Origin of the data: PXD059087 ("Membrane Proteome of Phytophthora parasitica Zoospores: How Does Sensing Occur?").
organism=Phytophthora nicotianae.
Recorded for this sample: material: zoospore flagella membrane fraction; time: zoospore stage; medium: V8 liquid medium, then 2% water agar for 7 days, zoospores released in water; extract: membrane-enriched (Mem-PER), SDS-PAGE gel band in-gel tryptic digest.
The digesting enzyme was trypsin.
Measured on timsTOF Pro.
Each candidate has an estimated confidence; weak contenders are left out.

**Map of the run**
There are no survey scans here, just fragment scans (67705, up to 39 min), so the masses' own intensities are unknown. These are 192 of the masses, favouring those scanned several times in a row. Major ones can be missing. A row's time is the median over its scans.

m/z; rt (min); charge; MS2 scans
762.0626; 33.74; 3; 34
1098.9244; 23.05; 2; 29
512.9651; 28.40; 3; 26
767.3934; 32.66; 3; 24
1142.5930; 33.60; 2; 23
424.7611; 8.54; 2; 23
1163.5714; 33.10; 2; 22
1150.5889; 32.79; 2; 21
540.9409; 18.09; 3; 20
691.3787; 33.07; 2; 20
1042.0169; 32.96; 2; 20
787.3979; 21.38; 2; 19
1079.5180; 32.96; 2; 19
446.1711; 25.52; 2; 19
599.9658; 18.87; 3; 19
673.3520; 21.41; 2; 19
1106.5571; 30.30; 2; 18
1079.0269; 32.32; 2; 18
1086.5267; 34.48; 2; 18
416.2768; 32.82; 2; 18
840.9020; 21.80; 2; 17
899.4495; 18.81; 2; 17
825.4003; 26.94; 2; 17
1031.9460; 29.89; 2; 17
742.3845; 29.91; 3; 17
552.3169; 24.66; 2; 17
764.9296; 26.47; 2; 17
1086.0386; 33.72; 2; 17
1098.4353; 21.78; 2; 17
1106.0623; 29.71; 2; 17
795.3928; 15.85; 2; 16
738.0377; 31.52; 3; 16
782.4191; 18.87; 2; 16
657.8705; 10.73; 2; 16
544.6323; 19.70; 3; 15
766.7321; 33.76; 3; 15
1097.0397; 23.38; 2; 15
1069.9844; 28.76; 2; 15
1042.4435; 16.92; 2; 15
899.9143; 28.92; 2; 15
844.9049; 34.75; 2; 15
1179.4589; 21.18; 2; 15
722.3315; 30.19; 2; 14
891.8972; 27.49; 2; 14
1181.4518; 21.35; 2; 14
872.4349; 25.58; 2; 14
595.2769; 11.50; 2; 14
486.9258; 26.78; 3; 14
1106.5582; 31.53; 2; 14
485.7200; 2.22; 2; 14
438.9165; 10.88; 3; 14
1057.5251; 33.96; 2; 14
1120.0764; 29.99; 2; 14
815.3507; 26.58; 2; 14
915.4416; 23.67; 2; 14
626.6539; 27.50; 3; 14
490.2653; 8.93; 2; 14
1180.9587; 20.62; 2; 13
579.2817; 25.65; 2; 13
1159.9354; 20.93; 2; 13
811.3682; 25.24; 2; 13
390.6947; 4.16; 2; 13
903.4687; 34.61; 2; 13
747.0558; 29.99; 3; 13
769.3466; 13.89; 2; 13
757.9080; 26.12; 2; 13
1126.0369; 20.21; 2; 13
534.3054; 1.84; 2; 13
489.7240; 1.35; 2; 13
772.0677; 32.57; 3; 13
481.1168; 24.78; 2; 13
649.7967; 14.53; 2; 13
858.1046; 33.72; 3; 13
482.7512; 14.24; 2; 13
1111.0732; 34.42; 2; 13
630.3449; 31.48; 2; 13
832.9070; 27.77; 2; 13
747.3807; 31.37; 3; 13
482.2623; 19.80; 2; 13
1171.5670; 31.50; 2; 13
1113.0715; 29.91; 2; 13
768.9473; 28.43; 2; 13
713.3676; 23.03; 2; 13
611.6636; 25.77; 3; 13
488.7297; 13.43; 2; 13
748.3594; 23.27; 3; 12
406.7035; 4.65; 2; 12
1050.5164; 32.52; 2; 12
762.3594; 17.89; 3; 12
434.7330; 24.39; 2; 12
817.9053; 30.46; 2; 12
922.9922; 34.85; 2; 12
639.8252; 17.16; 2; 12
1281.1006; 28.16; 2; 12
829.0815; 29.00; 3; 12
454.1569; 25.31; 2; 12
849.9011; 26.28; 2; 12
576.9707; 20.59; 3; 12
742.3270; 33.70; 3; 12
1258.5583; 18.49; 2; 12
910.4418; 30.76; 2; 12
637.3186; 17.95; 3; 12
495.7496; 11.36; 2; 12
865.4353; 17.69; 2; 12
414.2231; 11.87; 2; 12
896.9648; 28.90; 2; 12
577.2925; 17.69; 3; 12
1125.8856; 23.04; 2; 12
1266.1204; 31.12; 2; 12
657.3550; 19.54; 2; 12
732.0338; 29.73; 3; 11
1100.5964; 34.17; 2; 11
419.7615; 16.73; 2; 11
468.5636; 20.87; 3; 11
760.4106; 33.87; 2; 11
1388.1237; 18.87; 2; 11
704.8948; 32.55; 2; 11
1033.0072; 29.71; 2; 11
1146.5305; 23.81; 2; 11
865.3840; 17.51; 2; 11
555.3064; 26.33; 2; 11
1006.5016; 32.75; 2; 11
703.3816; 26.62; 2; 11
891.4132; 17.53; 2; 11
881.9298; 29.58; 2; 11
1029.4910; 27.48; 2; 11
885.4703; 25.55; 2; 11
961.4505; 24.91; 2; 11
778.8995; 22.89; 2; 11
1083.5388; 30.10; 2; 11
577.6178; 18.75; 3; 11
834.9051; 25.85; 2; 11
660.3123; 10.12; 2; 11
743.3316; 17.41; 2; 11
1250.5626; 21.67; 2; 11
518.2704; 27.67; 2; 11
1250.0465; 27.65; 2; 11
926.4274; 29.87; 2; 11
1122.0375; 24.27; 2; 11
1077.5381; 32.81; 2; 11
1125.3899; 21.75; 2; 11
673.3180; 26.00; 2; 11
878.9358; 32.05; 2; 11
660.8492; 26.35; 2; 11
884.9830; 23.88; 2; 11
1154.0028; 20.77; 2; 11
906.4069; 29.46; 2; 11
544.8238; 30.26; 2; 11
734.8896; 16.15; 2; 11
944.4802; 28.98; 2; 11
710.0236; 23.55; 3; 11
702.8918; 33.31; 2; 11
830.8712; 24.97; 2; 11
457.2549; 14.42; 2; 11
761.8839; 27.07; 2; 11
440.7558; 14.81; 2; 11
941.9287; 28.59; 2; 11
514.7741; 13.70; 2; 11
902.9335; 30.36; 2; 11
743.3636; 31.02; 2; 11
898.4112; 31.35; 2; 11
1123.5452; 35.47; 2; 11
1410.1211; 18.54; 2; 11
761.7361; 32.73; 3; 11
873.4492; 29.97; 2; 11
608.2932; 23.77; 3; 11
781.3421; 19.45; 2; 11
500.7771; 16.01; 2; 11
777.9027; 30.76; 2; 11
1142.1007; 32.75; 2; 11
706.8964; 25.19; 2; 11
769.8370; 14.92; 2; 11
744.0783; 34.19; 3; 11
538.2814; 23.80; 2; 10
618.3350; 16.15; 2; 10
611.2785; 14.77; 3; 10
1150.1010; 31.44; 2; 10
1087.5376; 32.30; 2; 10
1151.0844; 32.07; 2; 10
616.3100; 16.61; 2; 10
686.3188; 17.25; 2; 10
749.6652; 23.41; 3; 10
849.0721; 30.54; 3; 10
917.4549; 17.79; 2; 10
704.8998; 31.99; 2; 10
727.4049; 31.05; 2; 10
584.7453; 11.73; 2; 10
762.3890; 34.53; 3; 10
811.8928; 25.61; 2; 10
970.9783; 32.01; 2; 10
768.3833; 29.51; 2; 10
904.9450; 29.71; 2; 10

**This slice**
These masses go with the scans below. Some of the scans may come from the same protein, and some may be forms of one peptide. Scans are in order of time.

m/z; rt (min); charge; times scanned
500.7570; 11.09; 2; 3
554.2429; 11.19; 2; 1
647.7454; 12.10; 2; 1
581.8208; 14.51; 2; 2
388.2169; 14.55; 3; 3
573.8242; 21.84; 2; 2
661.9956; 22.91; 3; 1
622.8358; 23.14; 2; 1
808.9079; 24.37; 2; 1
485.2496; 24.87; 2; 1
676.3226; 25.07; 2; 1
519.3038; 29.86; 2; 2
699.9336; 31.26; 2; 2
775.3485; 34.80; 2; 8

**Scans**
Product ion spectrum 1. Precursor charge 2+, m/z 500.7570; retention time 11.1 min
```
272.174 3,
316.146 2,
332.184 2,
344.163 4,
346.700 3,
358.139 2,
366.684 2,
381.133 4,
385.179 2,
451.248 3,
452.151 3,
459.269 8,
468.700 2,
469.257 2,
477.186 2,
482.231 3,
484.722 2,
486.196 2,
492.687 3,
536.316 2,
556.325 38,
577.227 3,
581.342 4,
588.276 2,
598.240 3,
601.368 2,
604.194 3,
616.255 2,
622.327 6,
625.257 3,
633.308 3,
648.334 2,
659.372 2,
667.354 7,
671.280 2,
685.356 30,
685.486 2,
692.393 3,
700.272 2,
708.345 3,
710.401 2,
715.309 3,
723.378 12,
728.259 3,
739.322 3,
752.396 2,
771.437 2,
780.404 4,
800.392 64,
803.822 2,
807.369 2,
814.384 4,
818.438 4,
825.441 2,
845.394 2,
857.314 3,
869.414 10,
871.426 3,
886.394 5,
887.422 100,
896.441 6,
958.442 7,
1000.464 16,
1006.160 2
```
Peak labels: 272.174 (y2+), 556.325 (y6+), 685.356 (y7+), 800.392 (y8+), 887.422 (y9+), 316.146 (b3+), 616.255 (b7+), 667.354 (y7-H2O+), 869.414 (y9-H2O+), 598.240 (b7-H2O+)
Proposed peptide: ISDEGGGIPR
Probability correct: 0.99
Alternative assignments: nothing close
From: Protein-serine/threonine kinase (L915_07667, W2J4R2)

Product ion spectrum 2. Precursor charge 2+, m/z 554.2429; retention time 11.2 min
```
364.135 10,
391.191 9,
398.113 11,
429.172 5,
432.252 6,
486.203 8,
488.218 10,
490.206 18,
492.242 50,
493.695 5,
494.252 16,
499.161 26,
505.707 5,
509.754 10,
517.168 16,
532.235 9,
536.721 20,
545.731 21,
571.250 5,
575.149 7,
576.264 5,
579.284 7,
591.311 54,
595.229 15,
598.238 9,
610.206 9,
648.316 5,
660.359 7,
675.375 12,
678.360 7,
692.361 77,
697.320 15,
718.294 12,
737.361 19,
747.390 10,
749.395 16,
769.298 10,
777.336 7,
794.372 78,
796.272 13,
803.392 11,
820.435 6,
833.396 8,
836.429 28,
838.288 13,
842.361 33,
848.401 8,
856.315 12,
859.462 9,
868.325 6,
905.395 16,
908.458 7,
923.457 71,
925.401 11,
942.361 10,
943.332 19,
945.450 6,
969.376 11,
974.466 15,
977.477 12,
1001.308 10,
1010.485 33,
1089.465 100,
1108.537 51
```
Peak labels: 391.191 (y3+), 492.242 (y4+), 591.311 (y5+), 692.361 (y6+), 803.392 (y7+), 517.168 (b5+), 398.113 (b4-H2O+), 499.161 (b5-H2O+), 598.238 (b6-H2O+), 545.731 (p-NH3++)
Proposed peptide: C(cam)GSQ(-nh3)TVTTDR
Probability correct: 0.70
Alternative assignments: nothing close
From: FZ domain-containing protein (L914_21037, W2M4T0), if the peptide is right

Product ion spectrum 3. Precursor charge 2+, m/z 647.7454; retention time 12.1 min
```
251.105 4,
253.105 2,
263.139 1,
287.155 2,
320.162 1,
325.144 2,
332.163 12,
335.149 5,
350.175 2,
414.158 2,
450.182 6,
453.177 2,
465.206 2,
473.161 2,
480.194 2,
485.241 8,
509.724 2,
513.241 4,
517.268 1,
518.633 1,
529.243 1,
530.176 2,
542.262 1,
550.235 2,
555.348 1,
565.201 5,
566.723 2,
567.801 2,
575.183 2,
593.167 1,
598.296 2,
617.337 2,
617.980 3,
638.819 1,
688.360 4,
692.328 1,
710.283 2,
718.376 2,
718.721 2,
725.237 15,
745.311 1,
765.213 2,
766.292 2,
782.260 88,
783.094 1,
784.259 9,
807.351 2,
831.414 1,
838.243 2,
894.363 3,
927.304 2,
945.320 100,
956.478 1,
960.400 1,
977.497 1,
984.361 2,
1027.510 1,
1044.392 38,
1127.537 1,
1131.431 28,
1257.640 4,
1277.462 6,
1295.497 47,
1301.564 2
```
Peak labels: 335.149 (y2+), 450.182 (y3+), 565.201 (y4+), 725.237 (y5+), 782.260 (y6+), 945.320 (y7+), 473.161 (y7++), 1044.392 (y8+), 1131.431 (y9+), 251.105 (b2+), 350.175 (b3+), 513.241 (b4+), 927.304 (y7-H2O+), 332.163 (b3-H2O+), 485.241 (a4+), 263.139 (internal-VY), 320.162 (internal-VYG), 480.194 (internal-VYGC(cam))
Proposed peptide: YSVYGC(cam)DDC(cam)R
Probability correct: 0.99
Alternative assignments: nothing close
From: FZ domain-containing protein (L914_21037, W2M4T0)

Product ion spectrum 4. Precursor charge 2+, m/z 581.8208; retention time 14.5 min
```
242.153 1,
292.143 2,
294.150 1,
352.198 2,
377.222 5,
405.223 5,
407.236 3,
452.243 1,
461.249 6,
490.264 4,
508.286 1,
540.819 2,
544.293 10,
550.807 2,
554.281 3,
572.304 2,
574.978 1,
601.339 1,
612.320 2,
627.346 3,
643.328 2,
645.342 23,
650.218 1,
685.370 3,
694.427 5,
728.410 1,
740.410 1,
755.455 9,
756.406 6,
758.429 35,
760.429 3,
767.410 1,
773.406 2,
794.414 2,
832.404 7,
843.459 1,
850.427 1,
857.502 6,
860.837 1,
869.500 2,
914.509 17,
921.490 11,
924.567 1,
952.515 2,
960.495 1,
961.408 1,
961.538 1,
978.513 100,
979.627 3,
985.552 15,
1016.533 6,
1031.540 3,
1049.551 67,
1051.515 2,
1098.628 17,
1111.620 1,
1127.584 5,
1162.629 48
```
Peak labels: 294.150 (y2+), 407.236 (y3+), 544.293 (y4+), 645.342 (y5+), 758.429 (y6+), 921.490 (y7+), 461.249 (y7++), 978.513 (y8+), 1049.551 (y9+), 242.153 (b3+), 756.406 (b7+), 869.500 (b8+), 1016.533 (b9+), 694.427 (y6-CH4SO+), 740.410 (y6-H2O+), 452.243 (y7-H2O++), 914.509 (y8-CH4SO+), 960.495 (y8-H2O+), 985.552 (y9-CH4SO+), 1031.540 (y9-H2O+), 601.339 (b6-H2O+), 728.410 (a7+), 1162.629 (p+), 352.198 (internal-ITH)
Proposed peptide: IAGYITHLM(ox)K
Probability correct: 0.99
Alternative assignments: nothing close
From: 40S ribosomal protein S17 (AM587_10008381, W2P2S1)

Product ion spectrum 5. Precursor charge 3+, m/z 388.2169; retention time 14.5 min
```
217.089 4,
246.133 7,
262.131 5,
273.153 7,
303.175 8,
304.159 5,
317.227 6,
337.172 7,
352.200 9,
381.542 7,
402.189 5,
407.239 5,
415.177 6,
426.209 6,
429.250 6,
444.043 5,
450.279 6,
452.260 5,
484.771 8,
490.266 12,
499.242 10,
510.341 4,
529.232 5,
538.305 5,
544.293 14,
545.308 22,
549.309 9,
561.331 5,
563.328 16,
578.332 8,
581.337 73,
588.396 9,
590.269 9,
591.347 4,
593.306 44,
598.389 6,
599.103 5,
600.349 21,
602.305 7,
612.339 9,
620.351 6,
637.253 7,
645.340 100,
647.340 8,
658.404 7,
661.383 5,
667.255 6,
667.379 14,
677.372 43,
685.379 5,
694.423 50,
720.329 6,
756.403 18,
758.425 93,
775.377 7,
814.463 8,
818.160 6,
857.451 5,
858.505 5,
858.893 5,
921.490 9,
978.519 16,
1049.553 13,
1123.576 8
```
Same neutral mass as scan 4, in a different charge state and at about the same time. Shared peaks include scan 4's b7+, y3+, y4+, y5+, y6+, y7+, y8+ and y9+.
Peak labels: 407.239 (y3+), 544.293 (y4+), 645.340 (y5+), 758.425 (y6+), 921.490 (y7+), 978.519 (y8+), 1049.553 (y9+), 756.403 (b7+), 694.423 (y6-CH4SO+), 352.200 (internal-ITH)
Proposed peptide: IAGYITHLM(ox)K
Probability correct: 0.99
Alternative assignments: nothing close
From: 40S ribosomal protein S17 (AM587_10008381, W2P2S1)

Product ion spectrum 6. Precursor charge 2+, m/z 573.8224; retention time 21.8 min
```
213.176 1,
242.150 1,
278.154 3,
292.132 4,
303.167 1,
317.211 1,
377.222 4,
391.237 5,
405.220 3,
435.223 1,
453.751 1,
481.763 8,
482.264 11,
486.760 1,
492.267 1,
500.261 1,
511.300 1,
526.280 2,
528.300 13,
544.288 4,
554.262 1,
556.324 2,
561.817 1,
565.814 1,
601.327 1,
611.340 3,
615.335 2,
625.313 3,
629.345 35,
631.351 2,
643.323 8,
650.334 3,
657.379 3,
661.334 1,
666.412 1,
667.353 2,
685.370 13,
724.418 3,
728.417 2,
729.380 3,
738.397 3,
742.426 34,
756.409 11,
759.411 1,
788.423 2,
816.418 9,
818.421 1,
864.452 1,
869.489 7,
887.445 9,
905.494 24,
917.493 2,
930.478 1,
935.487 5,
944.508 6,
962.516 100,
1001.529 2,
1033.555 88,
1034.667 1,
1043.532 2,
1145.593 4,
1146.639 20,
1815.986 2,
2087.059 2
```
Against scan 4, the neutral mass is about 16.00 Da lighter. Recurring here: that scan's b3+, b7+ and b8+. Shifted by that mass: that scan's y2+ to 278.154, y3+ to 391.237, y4+ to 528.300, y5+ to 629.345, y6+ to 742.426.
Peak labels: 278.154 (y2+), 391.237 (y3+), 528.300 (y4+), 629.345 (y5+), 742.426 (y6+), 905.494 (y7+), 962.516 (y8+), 481.763 (y8++), 1033.555 (y9+), 242.150 (b3+), 405.220 (b4+), 756.409 (b7+), 869.489 (b8+), 611.340 (y5-H2O+), 724.418 (y6-H2O+), 944.508 (y8-H2O+), 601.327 (b6-H2O+), 738.397 (b7-H2O+), 377.222 (a4+), 1146.639 (p+), 292.132 (internal-AGY), 435.223 (internal-GYIT)
Proposed peptide: IAGYITHLMK
Probability correct: 0.99
Alternative assignments: nothing close
From: 40S ribosomal protein S17 (AM587_10008381, W2P2S1)

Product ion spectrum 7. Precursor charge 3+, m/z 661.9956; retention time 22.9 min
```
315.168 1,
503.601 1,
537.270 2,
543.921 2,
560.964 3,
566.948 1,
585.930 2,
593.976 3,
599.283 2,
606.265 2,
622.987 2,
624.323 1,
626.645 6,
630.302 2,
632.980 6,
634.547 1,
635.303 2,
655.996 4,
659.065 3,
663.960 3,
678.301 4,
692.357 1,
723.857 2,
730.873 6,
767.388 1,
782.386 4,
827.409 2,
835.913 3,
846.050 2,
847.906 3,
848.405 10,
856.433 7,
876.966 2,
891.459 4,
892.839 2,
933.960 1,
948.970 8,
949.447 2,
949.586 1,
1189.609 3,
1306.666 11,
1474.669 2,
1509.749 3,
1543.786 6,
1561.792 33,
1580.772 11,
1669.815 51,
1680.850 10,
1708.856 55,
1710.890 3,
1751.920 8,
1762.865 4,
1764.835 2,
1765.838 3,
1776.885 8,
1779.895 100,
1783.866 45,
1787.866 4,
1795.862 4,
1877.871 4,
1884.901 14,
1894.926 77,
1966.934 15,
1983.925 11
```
Peak labels: 1669.815 (y15+), 1783.866 (y16+), 1884.901 (y17+), 315.168 (b3+), 1306.666 (b11+), 730.873 (b13++), 1561.792 (b14+), 1708.856 (b15+), 1779.895 (b16+), 1894.926 (b17+), 1765.838 (y16-H2O+), 933.960 (y17-H2O++), 1543.786 (b14-H2O+), 1762.865 (b16-NH3+), 655.996 (p-H2O+++), 624.323 (internal-PSRPW)
Proposed peptide: VTNPDRPSRPWPGTFADA
Probability correct: 0.99
Alternative assignments: nothing close
From: FZ domain-containing protein (L914_21037, W2M4T0)

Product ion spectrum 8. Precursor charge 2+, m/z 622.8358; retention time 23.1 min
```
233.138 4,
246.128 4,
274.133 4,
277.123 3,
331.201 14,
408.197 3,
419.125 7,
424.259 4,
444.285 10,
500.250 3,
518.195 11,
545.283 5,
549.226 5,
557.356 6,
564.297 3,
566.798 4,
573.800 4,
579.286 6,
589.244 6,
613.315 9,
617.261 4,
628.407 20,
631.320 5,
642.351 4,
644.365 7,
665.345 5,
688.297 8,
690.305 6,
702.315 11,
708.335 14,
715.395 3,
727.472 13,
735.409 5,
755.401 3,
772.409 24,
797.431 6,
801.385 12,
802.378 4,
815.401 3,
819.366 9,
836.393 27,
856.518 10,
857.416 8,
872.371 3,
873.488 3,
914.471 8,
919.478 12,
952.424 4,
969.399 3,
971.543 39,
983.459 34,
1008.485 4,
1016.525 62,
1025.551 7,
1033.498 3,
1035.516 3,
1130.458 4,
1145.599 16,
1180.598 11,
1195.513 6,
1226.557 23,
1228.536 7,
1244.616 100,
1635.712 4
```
Peak labels: 331.201 (y3+), 444.285 (y4+), 628.407 (y6+), 727.472 (y7+), 856.518 (y8+), 971.543 (y9+), 1145.599 (y10+), 518.195 (b4+), 617.261 (b5+), 688.297 (b6+), 801.385 (b7+), 914.471 (b8+), 564.297 (y10-H2O++), 246.128 (a2+), 419.125 (internal-C(pam)DE)
Proposed peptide: VC(pam)DEVAIIPSK
Probability correct: 0.90
Alternative assignments: nothing close
From: 40S ribosomal protein S17 (AM587_10008381, W2P2S1)

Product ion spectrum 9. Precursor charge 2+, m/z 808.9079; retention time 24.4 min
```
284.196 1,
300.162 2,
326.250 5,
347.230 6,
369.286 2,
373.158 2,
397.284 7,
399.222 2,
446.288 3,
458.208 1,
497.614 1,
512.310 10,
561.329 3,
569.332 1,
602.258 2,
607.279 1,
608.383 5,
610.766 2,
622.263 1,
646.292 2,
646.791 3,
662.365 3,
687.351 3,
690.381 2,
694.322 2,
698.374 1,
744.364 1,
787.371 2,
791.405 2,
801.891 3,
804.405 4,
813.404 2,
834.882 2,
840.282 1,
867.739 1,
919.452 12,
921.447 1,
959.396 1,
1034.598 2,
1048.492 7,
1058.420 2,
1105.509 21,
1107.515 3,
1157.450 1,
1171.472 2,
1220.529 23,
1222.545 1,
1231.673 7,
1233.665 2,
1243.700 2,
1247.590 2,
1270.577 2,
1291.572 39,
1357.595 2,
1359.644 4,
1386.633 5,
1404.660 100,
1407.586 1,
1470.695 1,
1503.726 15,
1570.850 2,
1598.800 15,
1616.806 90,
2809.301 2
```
Peak labels: 347.230 (y3+), 561.329 (y5+), 690.381 (y6+), 804.405 (y7+), 919.452 (y8+), 1048.492 (y9+), 1105.509 (y10+), 1220.529 (y11+), 610.766 (y11++), 1291.572 (y12+), 646.292 (y12++), 1404.660 (y13+), 1503.726 (y14+), 326.250 (b3+), 397.284 (b4+), 512.310 (b5+), 569.332 (b6+), 698.374 (b7+), 813.404 (b8+), 1270.577 (b12+), 1357.595 (b13+), 1470.695 (b14+), 602.258 (y11-NH3++), 1386.633 (y13-H2O+), 694.322 (y13-NH3++), 369.286 (a4+), 1616.806 (p+), 284.196 (internal-VIA)
Proposed peptide: IVIADGEDNEDVSIK
Probability correct: 0.99
Alternative assignments: nothing close
From: Protein-serine/threonine kinase (L915_07667, W2J4R2)

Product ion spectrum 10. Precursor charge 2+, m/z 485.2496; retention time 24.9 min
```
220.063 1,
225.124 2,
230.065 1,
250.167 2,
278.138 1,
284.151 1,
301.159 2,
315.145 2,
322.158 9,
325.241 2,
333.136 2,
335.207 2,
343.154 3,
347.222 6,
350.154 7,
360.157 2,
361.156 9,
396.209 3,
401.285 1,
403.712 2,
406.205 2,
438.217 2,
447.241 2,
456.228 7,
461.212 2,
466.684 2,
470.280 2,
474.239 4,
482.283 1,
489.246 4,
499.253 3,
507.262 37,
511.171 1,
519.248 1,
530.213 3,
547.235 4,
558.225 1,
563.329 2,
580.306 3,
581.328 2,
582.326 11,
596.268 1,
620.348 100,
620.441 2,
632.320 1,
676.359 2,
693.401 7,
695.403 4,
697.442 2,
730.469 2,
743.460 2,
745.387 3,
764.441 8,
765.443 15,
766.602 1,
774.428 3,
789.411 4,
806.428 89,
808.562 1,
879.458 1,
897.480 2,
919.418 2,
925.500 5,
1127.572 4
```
Peak labels: 347.222 (y3+), 507.262 (y4+), 620.348 (y5+), 806.428 (y6+), 403.712 (y6++), 350.154 (b2+), 489.246 (y4-H2O+), 789.411 (y6-NH3+), 322.158 (a2+), 361.156 (internal-IC(cam)S), 474.239 (internal-IC(cam)SI), 547.235 (internal-WIC(cam)S)
Proposed peptide: YWIC(cam)SIK
Probability correct: 0.98
Alternative assignments: nothing close
From: FZ domain-containing protein (L914_21037, W2M4T0)

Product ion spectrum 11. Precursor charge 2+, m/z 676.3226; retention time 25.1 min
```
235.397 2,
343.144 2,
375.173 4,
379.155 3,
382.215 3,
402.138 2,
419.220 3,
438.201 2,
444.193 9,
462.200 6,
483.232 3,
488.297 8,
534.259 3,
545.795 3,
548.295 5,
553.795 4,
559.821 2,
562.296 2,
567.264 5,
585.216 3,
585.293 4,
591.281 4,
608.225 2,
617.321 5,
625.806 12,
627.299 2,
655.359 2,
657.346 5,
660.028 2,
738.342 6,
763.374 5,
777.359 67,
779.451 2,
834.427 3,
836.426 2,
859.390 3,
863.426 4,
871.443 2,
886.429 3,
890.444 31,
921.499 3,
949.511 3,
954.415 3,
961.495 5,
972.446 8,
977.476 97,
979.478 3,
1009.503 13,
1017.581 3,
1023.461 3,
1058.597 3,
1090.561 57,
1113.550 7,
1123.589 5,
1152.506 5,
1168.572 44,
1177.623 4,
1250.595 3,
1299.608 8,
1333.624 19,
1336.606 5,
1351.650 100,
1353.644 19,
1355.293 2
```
Peak labels: 617.321 (y5+), 777.359 (y6+), 890.444 (y7+), 977.476 (y8+), 1090.561 (y9+), 1250.595 (y10+), 625.806 (y10++), 375.173 (b3+), 462.200 (b4+), 444.193 (b4-H2O+)
Proposed peptide: TC(cam)LSIC(cam)EDVVR
Probability correct: 0.99
Alternative assignments: nothing close
From: FZ domain-containing protein (L914_21037, W2M4T0)

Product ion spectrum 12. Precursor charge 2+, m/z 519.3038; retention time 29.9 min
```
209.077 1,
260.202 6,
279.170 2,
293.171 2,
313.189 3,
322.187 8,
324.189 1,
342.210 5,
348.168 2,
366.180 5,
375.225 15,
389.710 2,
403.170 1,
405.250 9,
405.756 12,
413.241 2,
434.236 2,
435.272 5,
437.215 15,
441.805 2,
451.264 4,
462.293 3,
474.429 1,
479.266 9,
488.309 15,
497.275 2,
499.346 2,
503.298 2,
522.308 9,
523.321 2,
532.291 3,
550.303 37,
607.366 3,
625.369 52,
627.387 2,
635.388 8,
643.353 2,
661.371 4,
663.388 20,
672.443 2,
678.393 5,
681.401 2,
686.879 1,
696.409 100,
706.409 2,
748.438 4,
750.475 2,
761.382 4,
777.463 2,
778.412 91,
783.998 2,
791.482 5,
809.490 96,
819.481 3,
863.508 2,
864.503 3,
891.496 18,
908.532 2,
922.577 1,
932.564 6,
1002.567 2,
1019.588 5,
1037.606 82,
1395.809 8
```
Peak labels: 375.225 (y3+), 488.309 (y4+), 625.369 (y5+), 313.189 (y5++), 696.409 (y6+), 809.490 (y7+), 405.250 (y7++), 922.577 (y8+), 413.241 (b4+), 550.303 (b5+), 663.388 (b6+), 778.412 (b7+), 389.710 (b7++), 891.496 (b8+), 607.366 (y5-H2O+), 678.393 (y6-H2O+), 791.482 (y7-H2O+), 324.189 (b3-H2O+), 532.291 (b5-H2O+), 522.308 (a5+), 635.388 (a6+), 863.508 (a8+), 1037.606 (p+), 322.187 (internal-LAH), 366.180 (internal-HLD), 435.272 (internal-LLAH), 437.215 (internal-AHLD), 479.266 (internal-HLDL)
Proposed peptide: DLLAHLDLK
Probability correct: 0.99
Alternative assignments: nothing close
From: 40S ribosomal protein S17 (AM587_10008381, W2P2S1)

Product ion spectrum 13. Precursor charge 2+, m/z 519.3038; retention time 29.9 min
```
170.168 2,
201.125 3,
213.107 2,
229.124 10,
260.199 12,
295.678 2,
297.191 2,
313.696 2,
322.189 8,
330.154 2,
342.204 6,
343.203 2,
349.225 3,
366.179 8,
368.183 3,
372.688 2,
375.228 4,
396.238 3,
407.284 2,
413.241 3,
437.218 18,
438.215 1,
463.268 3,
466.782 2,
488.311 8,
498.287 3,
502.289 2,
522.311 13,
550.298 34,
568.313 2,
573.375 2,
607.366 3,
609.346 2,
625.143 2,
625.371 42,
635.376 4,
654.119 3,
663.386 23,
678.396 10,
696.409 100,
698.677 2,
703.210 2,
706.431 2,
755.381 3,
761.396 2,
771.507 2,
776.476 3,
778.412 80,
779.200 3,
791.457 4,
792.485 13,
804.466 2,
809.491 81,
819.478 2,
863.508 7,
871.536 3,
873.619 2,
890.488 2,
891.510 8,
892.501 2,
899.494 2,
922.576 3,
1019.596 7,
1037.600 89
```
The same precursor as scan 12 and at about the same time. Recurring here: that scan's b6+, b7+, y3+, y4+, y5+, y6+, y7+ and y8+.
Peak labels: 260.199 (y2+), 375.228 (y3+), 488.311 (y4+), 625.371 (y5+), 696.409 (y6+), 809.491 (y7+), 922.576 (y8+), 342.204 (b3+), 413.241 (b4+), 550.298 (b5+), 663.386 (b6+), 778.412 (b7+), 607.366 (y5-H2O+), 678.396 (y6-H2O+), 201.125 (a2+), 1037.600 (p+), 322.189 (internal-LAH), 366.179 (internal-HLD), 437.218 (internal-AHLD)
Proposed peptide: DLLAHLDLK
Probability correct: 0.99
Alternative assignments: nothing close
From: 40S ribosomal protein S17 (AM587_10008381, W2P2S1)

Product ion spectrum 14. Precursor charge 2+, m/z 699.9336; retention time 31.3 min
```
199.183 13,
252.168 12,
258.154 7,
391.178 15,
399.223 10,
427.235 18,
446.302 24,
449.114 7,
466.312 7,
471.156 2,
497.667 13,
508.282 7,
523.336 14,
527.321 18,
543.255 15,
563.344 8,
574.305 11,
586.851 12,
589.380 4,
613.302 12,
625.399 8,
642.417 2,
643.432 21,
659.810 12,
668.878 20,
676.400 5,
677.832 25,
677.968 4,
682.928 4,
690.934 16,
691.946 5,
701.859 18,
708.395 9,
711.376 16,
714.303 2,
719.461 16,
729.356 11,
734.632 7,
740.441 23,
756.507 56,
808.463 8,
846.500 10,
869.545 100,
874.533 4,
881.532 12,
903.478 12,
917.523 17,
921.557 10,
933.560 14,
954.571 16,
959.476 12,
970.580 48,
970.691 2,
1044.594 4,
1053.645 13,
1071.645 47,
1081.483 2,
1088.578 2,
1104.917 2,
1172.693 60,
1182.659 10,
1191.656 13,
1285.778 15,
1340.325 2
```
Peak labels: 446.302 (y4+), 642.417 (y6+), 869.545 (y8+), 970.580 (y9+), 1071.645 (y10+), 1172.693 (y11+), 586.851 (y11++), 1285.778 (y12+), 1053.645 (y10-H2O+), 527.321 (y10-H2O++), 625.399 (b6-H2O+), 199.183 (a2+), 690.934 (p-H2O++)
Proposed peptide: ILTTTLNPVVLSK
Probability correct: 0.99
Alternative assignments: nothing close
From: UV excision repair protein (AM588_10005866, A0A0W8DIS0)

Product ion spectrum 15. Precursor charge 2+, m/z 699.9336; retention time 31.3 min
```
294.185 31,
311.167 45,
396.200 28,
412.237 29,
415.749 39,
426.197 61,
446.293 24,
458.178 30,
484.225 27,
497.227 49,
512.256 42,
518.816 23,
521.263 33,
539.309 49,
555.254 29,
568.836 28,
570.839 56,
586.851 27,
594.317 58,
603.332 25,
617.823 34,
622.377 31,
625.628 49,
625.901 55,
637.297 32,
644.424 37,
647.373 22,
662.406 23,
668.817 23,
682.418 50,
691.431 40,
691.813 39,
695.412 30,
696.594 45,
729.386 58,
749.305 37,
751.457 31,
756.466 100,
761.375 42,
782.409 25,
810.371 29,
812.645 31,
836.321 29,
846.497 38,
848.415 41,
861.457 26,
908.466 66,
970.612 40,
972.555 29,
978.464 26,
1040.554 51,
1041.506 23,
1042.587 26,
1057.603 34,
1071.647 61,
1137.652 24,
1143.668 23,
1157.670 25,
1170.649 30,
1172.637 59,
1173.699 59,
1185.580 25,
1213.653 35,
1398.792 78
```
Peak labels: 756.466 (y7+), 1071.647 (y10+), 586.851 (y11++)
Proposed peptide: ILTTTLNPVVLSK
Probability correct: 0.90
Alternative assignments: nothing close
From: UV excision repair protein (AM588_10005866, A0A0W8DIS0)

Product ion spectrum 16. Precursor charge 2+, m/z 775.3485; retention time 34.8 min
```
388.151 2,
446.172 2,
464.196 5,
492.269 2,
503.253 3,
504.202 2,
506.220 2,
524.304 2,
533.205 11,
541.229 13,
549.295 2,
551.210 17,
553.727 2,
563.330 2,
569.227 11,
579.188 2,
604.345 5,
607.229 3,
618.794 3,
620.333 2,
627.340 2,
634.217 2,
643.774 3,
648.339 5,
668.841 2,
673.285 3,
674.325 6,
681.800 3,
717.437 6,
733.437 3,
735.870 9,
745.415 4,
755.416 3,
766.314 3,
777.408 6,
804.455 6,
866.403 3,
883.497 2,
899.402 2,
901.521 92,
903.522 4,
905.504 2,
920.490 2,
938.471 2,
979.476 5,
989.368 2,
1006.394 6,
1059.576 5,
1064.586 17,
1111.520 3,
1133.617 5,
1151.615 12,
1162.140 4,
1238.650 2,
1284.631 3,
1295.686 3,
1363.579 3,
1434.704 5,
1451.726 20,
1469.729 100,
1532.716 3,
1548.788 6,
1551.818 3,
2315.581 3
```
Peak labels: nothing assigned
Proposed peptide: no confident match

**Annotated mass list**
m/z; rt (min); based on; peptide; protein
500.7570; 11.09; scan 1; ISDEGGGIPR; Protein-serine/threonine kinase (W2J4R2)
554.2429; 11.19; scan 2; C(cam)GSQ(-nh3)TVTTDR (uncertain); FZ domain-containing protein (W2M4T0), if the peptide is right
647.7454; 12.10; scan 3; YSVYGC(cam)DDC(cam)R; FZ domain-containing protein (W2M4T0)
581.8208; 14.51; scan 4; IAGYITHLM(ox)K; 40S ribosomal protein S17 (W2P2S1)
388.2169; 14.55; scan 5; IAGYITHLM(ox)K; 40S ribosomal protein S17 (W2P2S1)
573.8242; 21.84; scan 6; IAGYITHLMK; 40S ribosomal protein S17 (W2P2S1)
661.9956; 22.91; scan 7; VTNPDRPSRPWPGTFADA; FZ domain-containing protein (W2M4T0)
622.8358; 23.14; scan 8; VC(pam)DEVAIIPSK; 40S ribosomal protein S17 (W2P2S1)
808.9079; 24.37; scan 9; IVIADGEDNEDVSIK; Protein-serine/threonine kinase (W2J4R2)
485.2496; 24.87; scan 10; YWIC(cam)SIK; FZ domain-containing protein (W2M4T0)
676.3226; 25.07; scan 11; TC(cam)LSIC(cam)EDVVR; FZ domain-containing protein (W2M4T0)
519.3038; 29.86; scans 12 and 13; DLLAHLDLK; 40S ribosomal protein S17 (W2P2S1)
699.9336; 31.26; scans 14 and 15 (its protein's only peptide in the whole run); ILTTTLNPVVLSK; UV excision repair protein (A0A0W8DIS0) (rests on one peptide)
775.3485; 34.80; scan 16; unknown; -

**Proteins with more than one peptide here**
- Scans 1 and 9: 2 peptides of Protein-serine/threonine kinase (L915_07667, W2J4R2). These scans cover residues 297-321 of its 403 residues.
- Scans 3, 7, 10 and 11: 4 peptides of FZ domain-containing protein (L914_21037, W2M4T0). These scans cover residues 89-98, 103-109, 170-180 and 211-228 of its 228 residues. Scan 2 may belong here too.
- Scans 4, 5, 6, 8, 12 and 13: 3 peptides of 40S ribosomal protein S17 (AM587_10008381, W2P2S1). These scans cover residues 33-43, 49-58 and 103-111 of its 131 residues.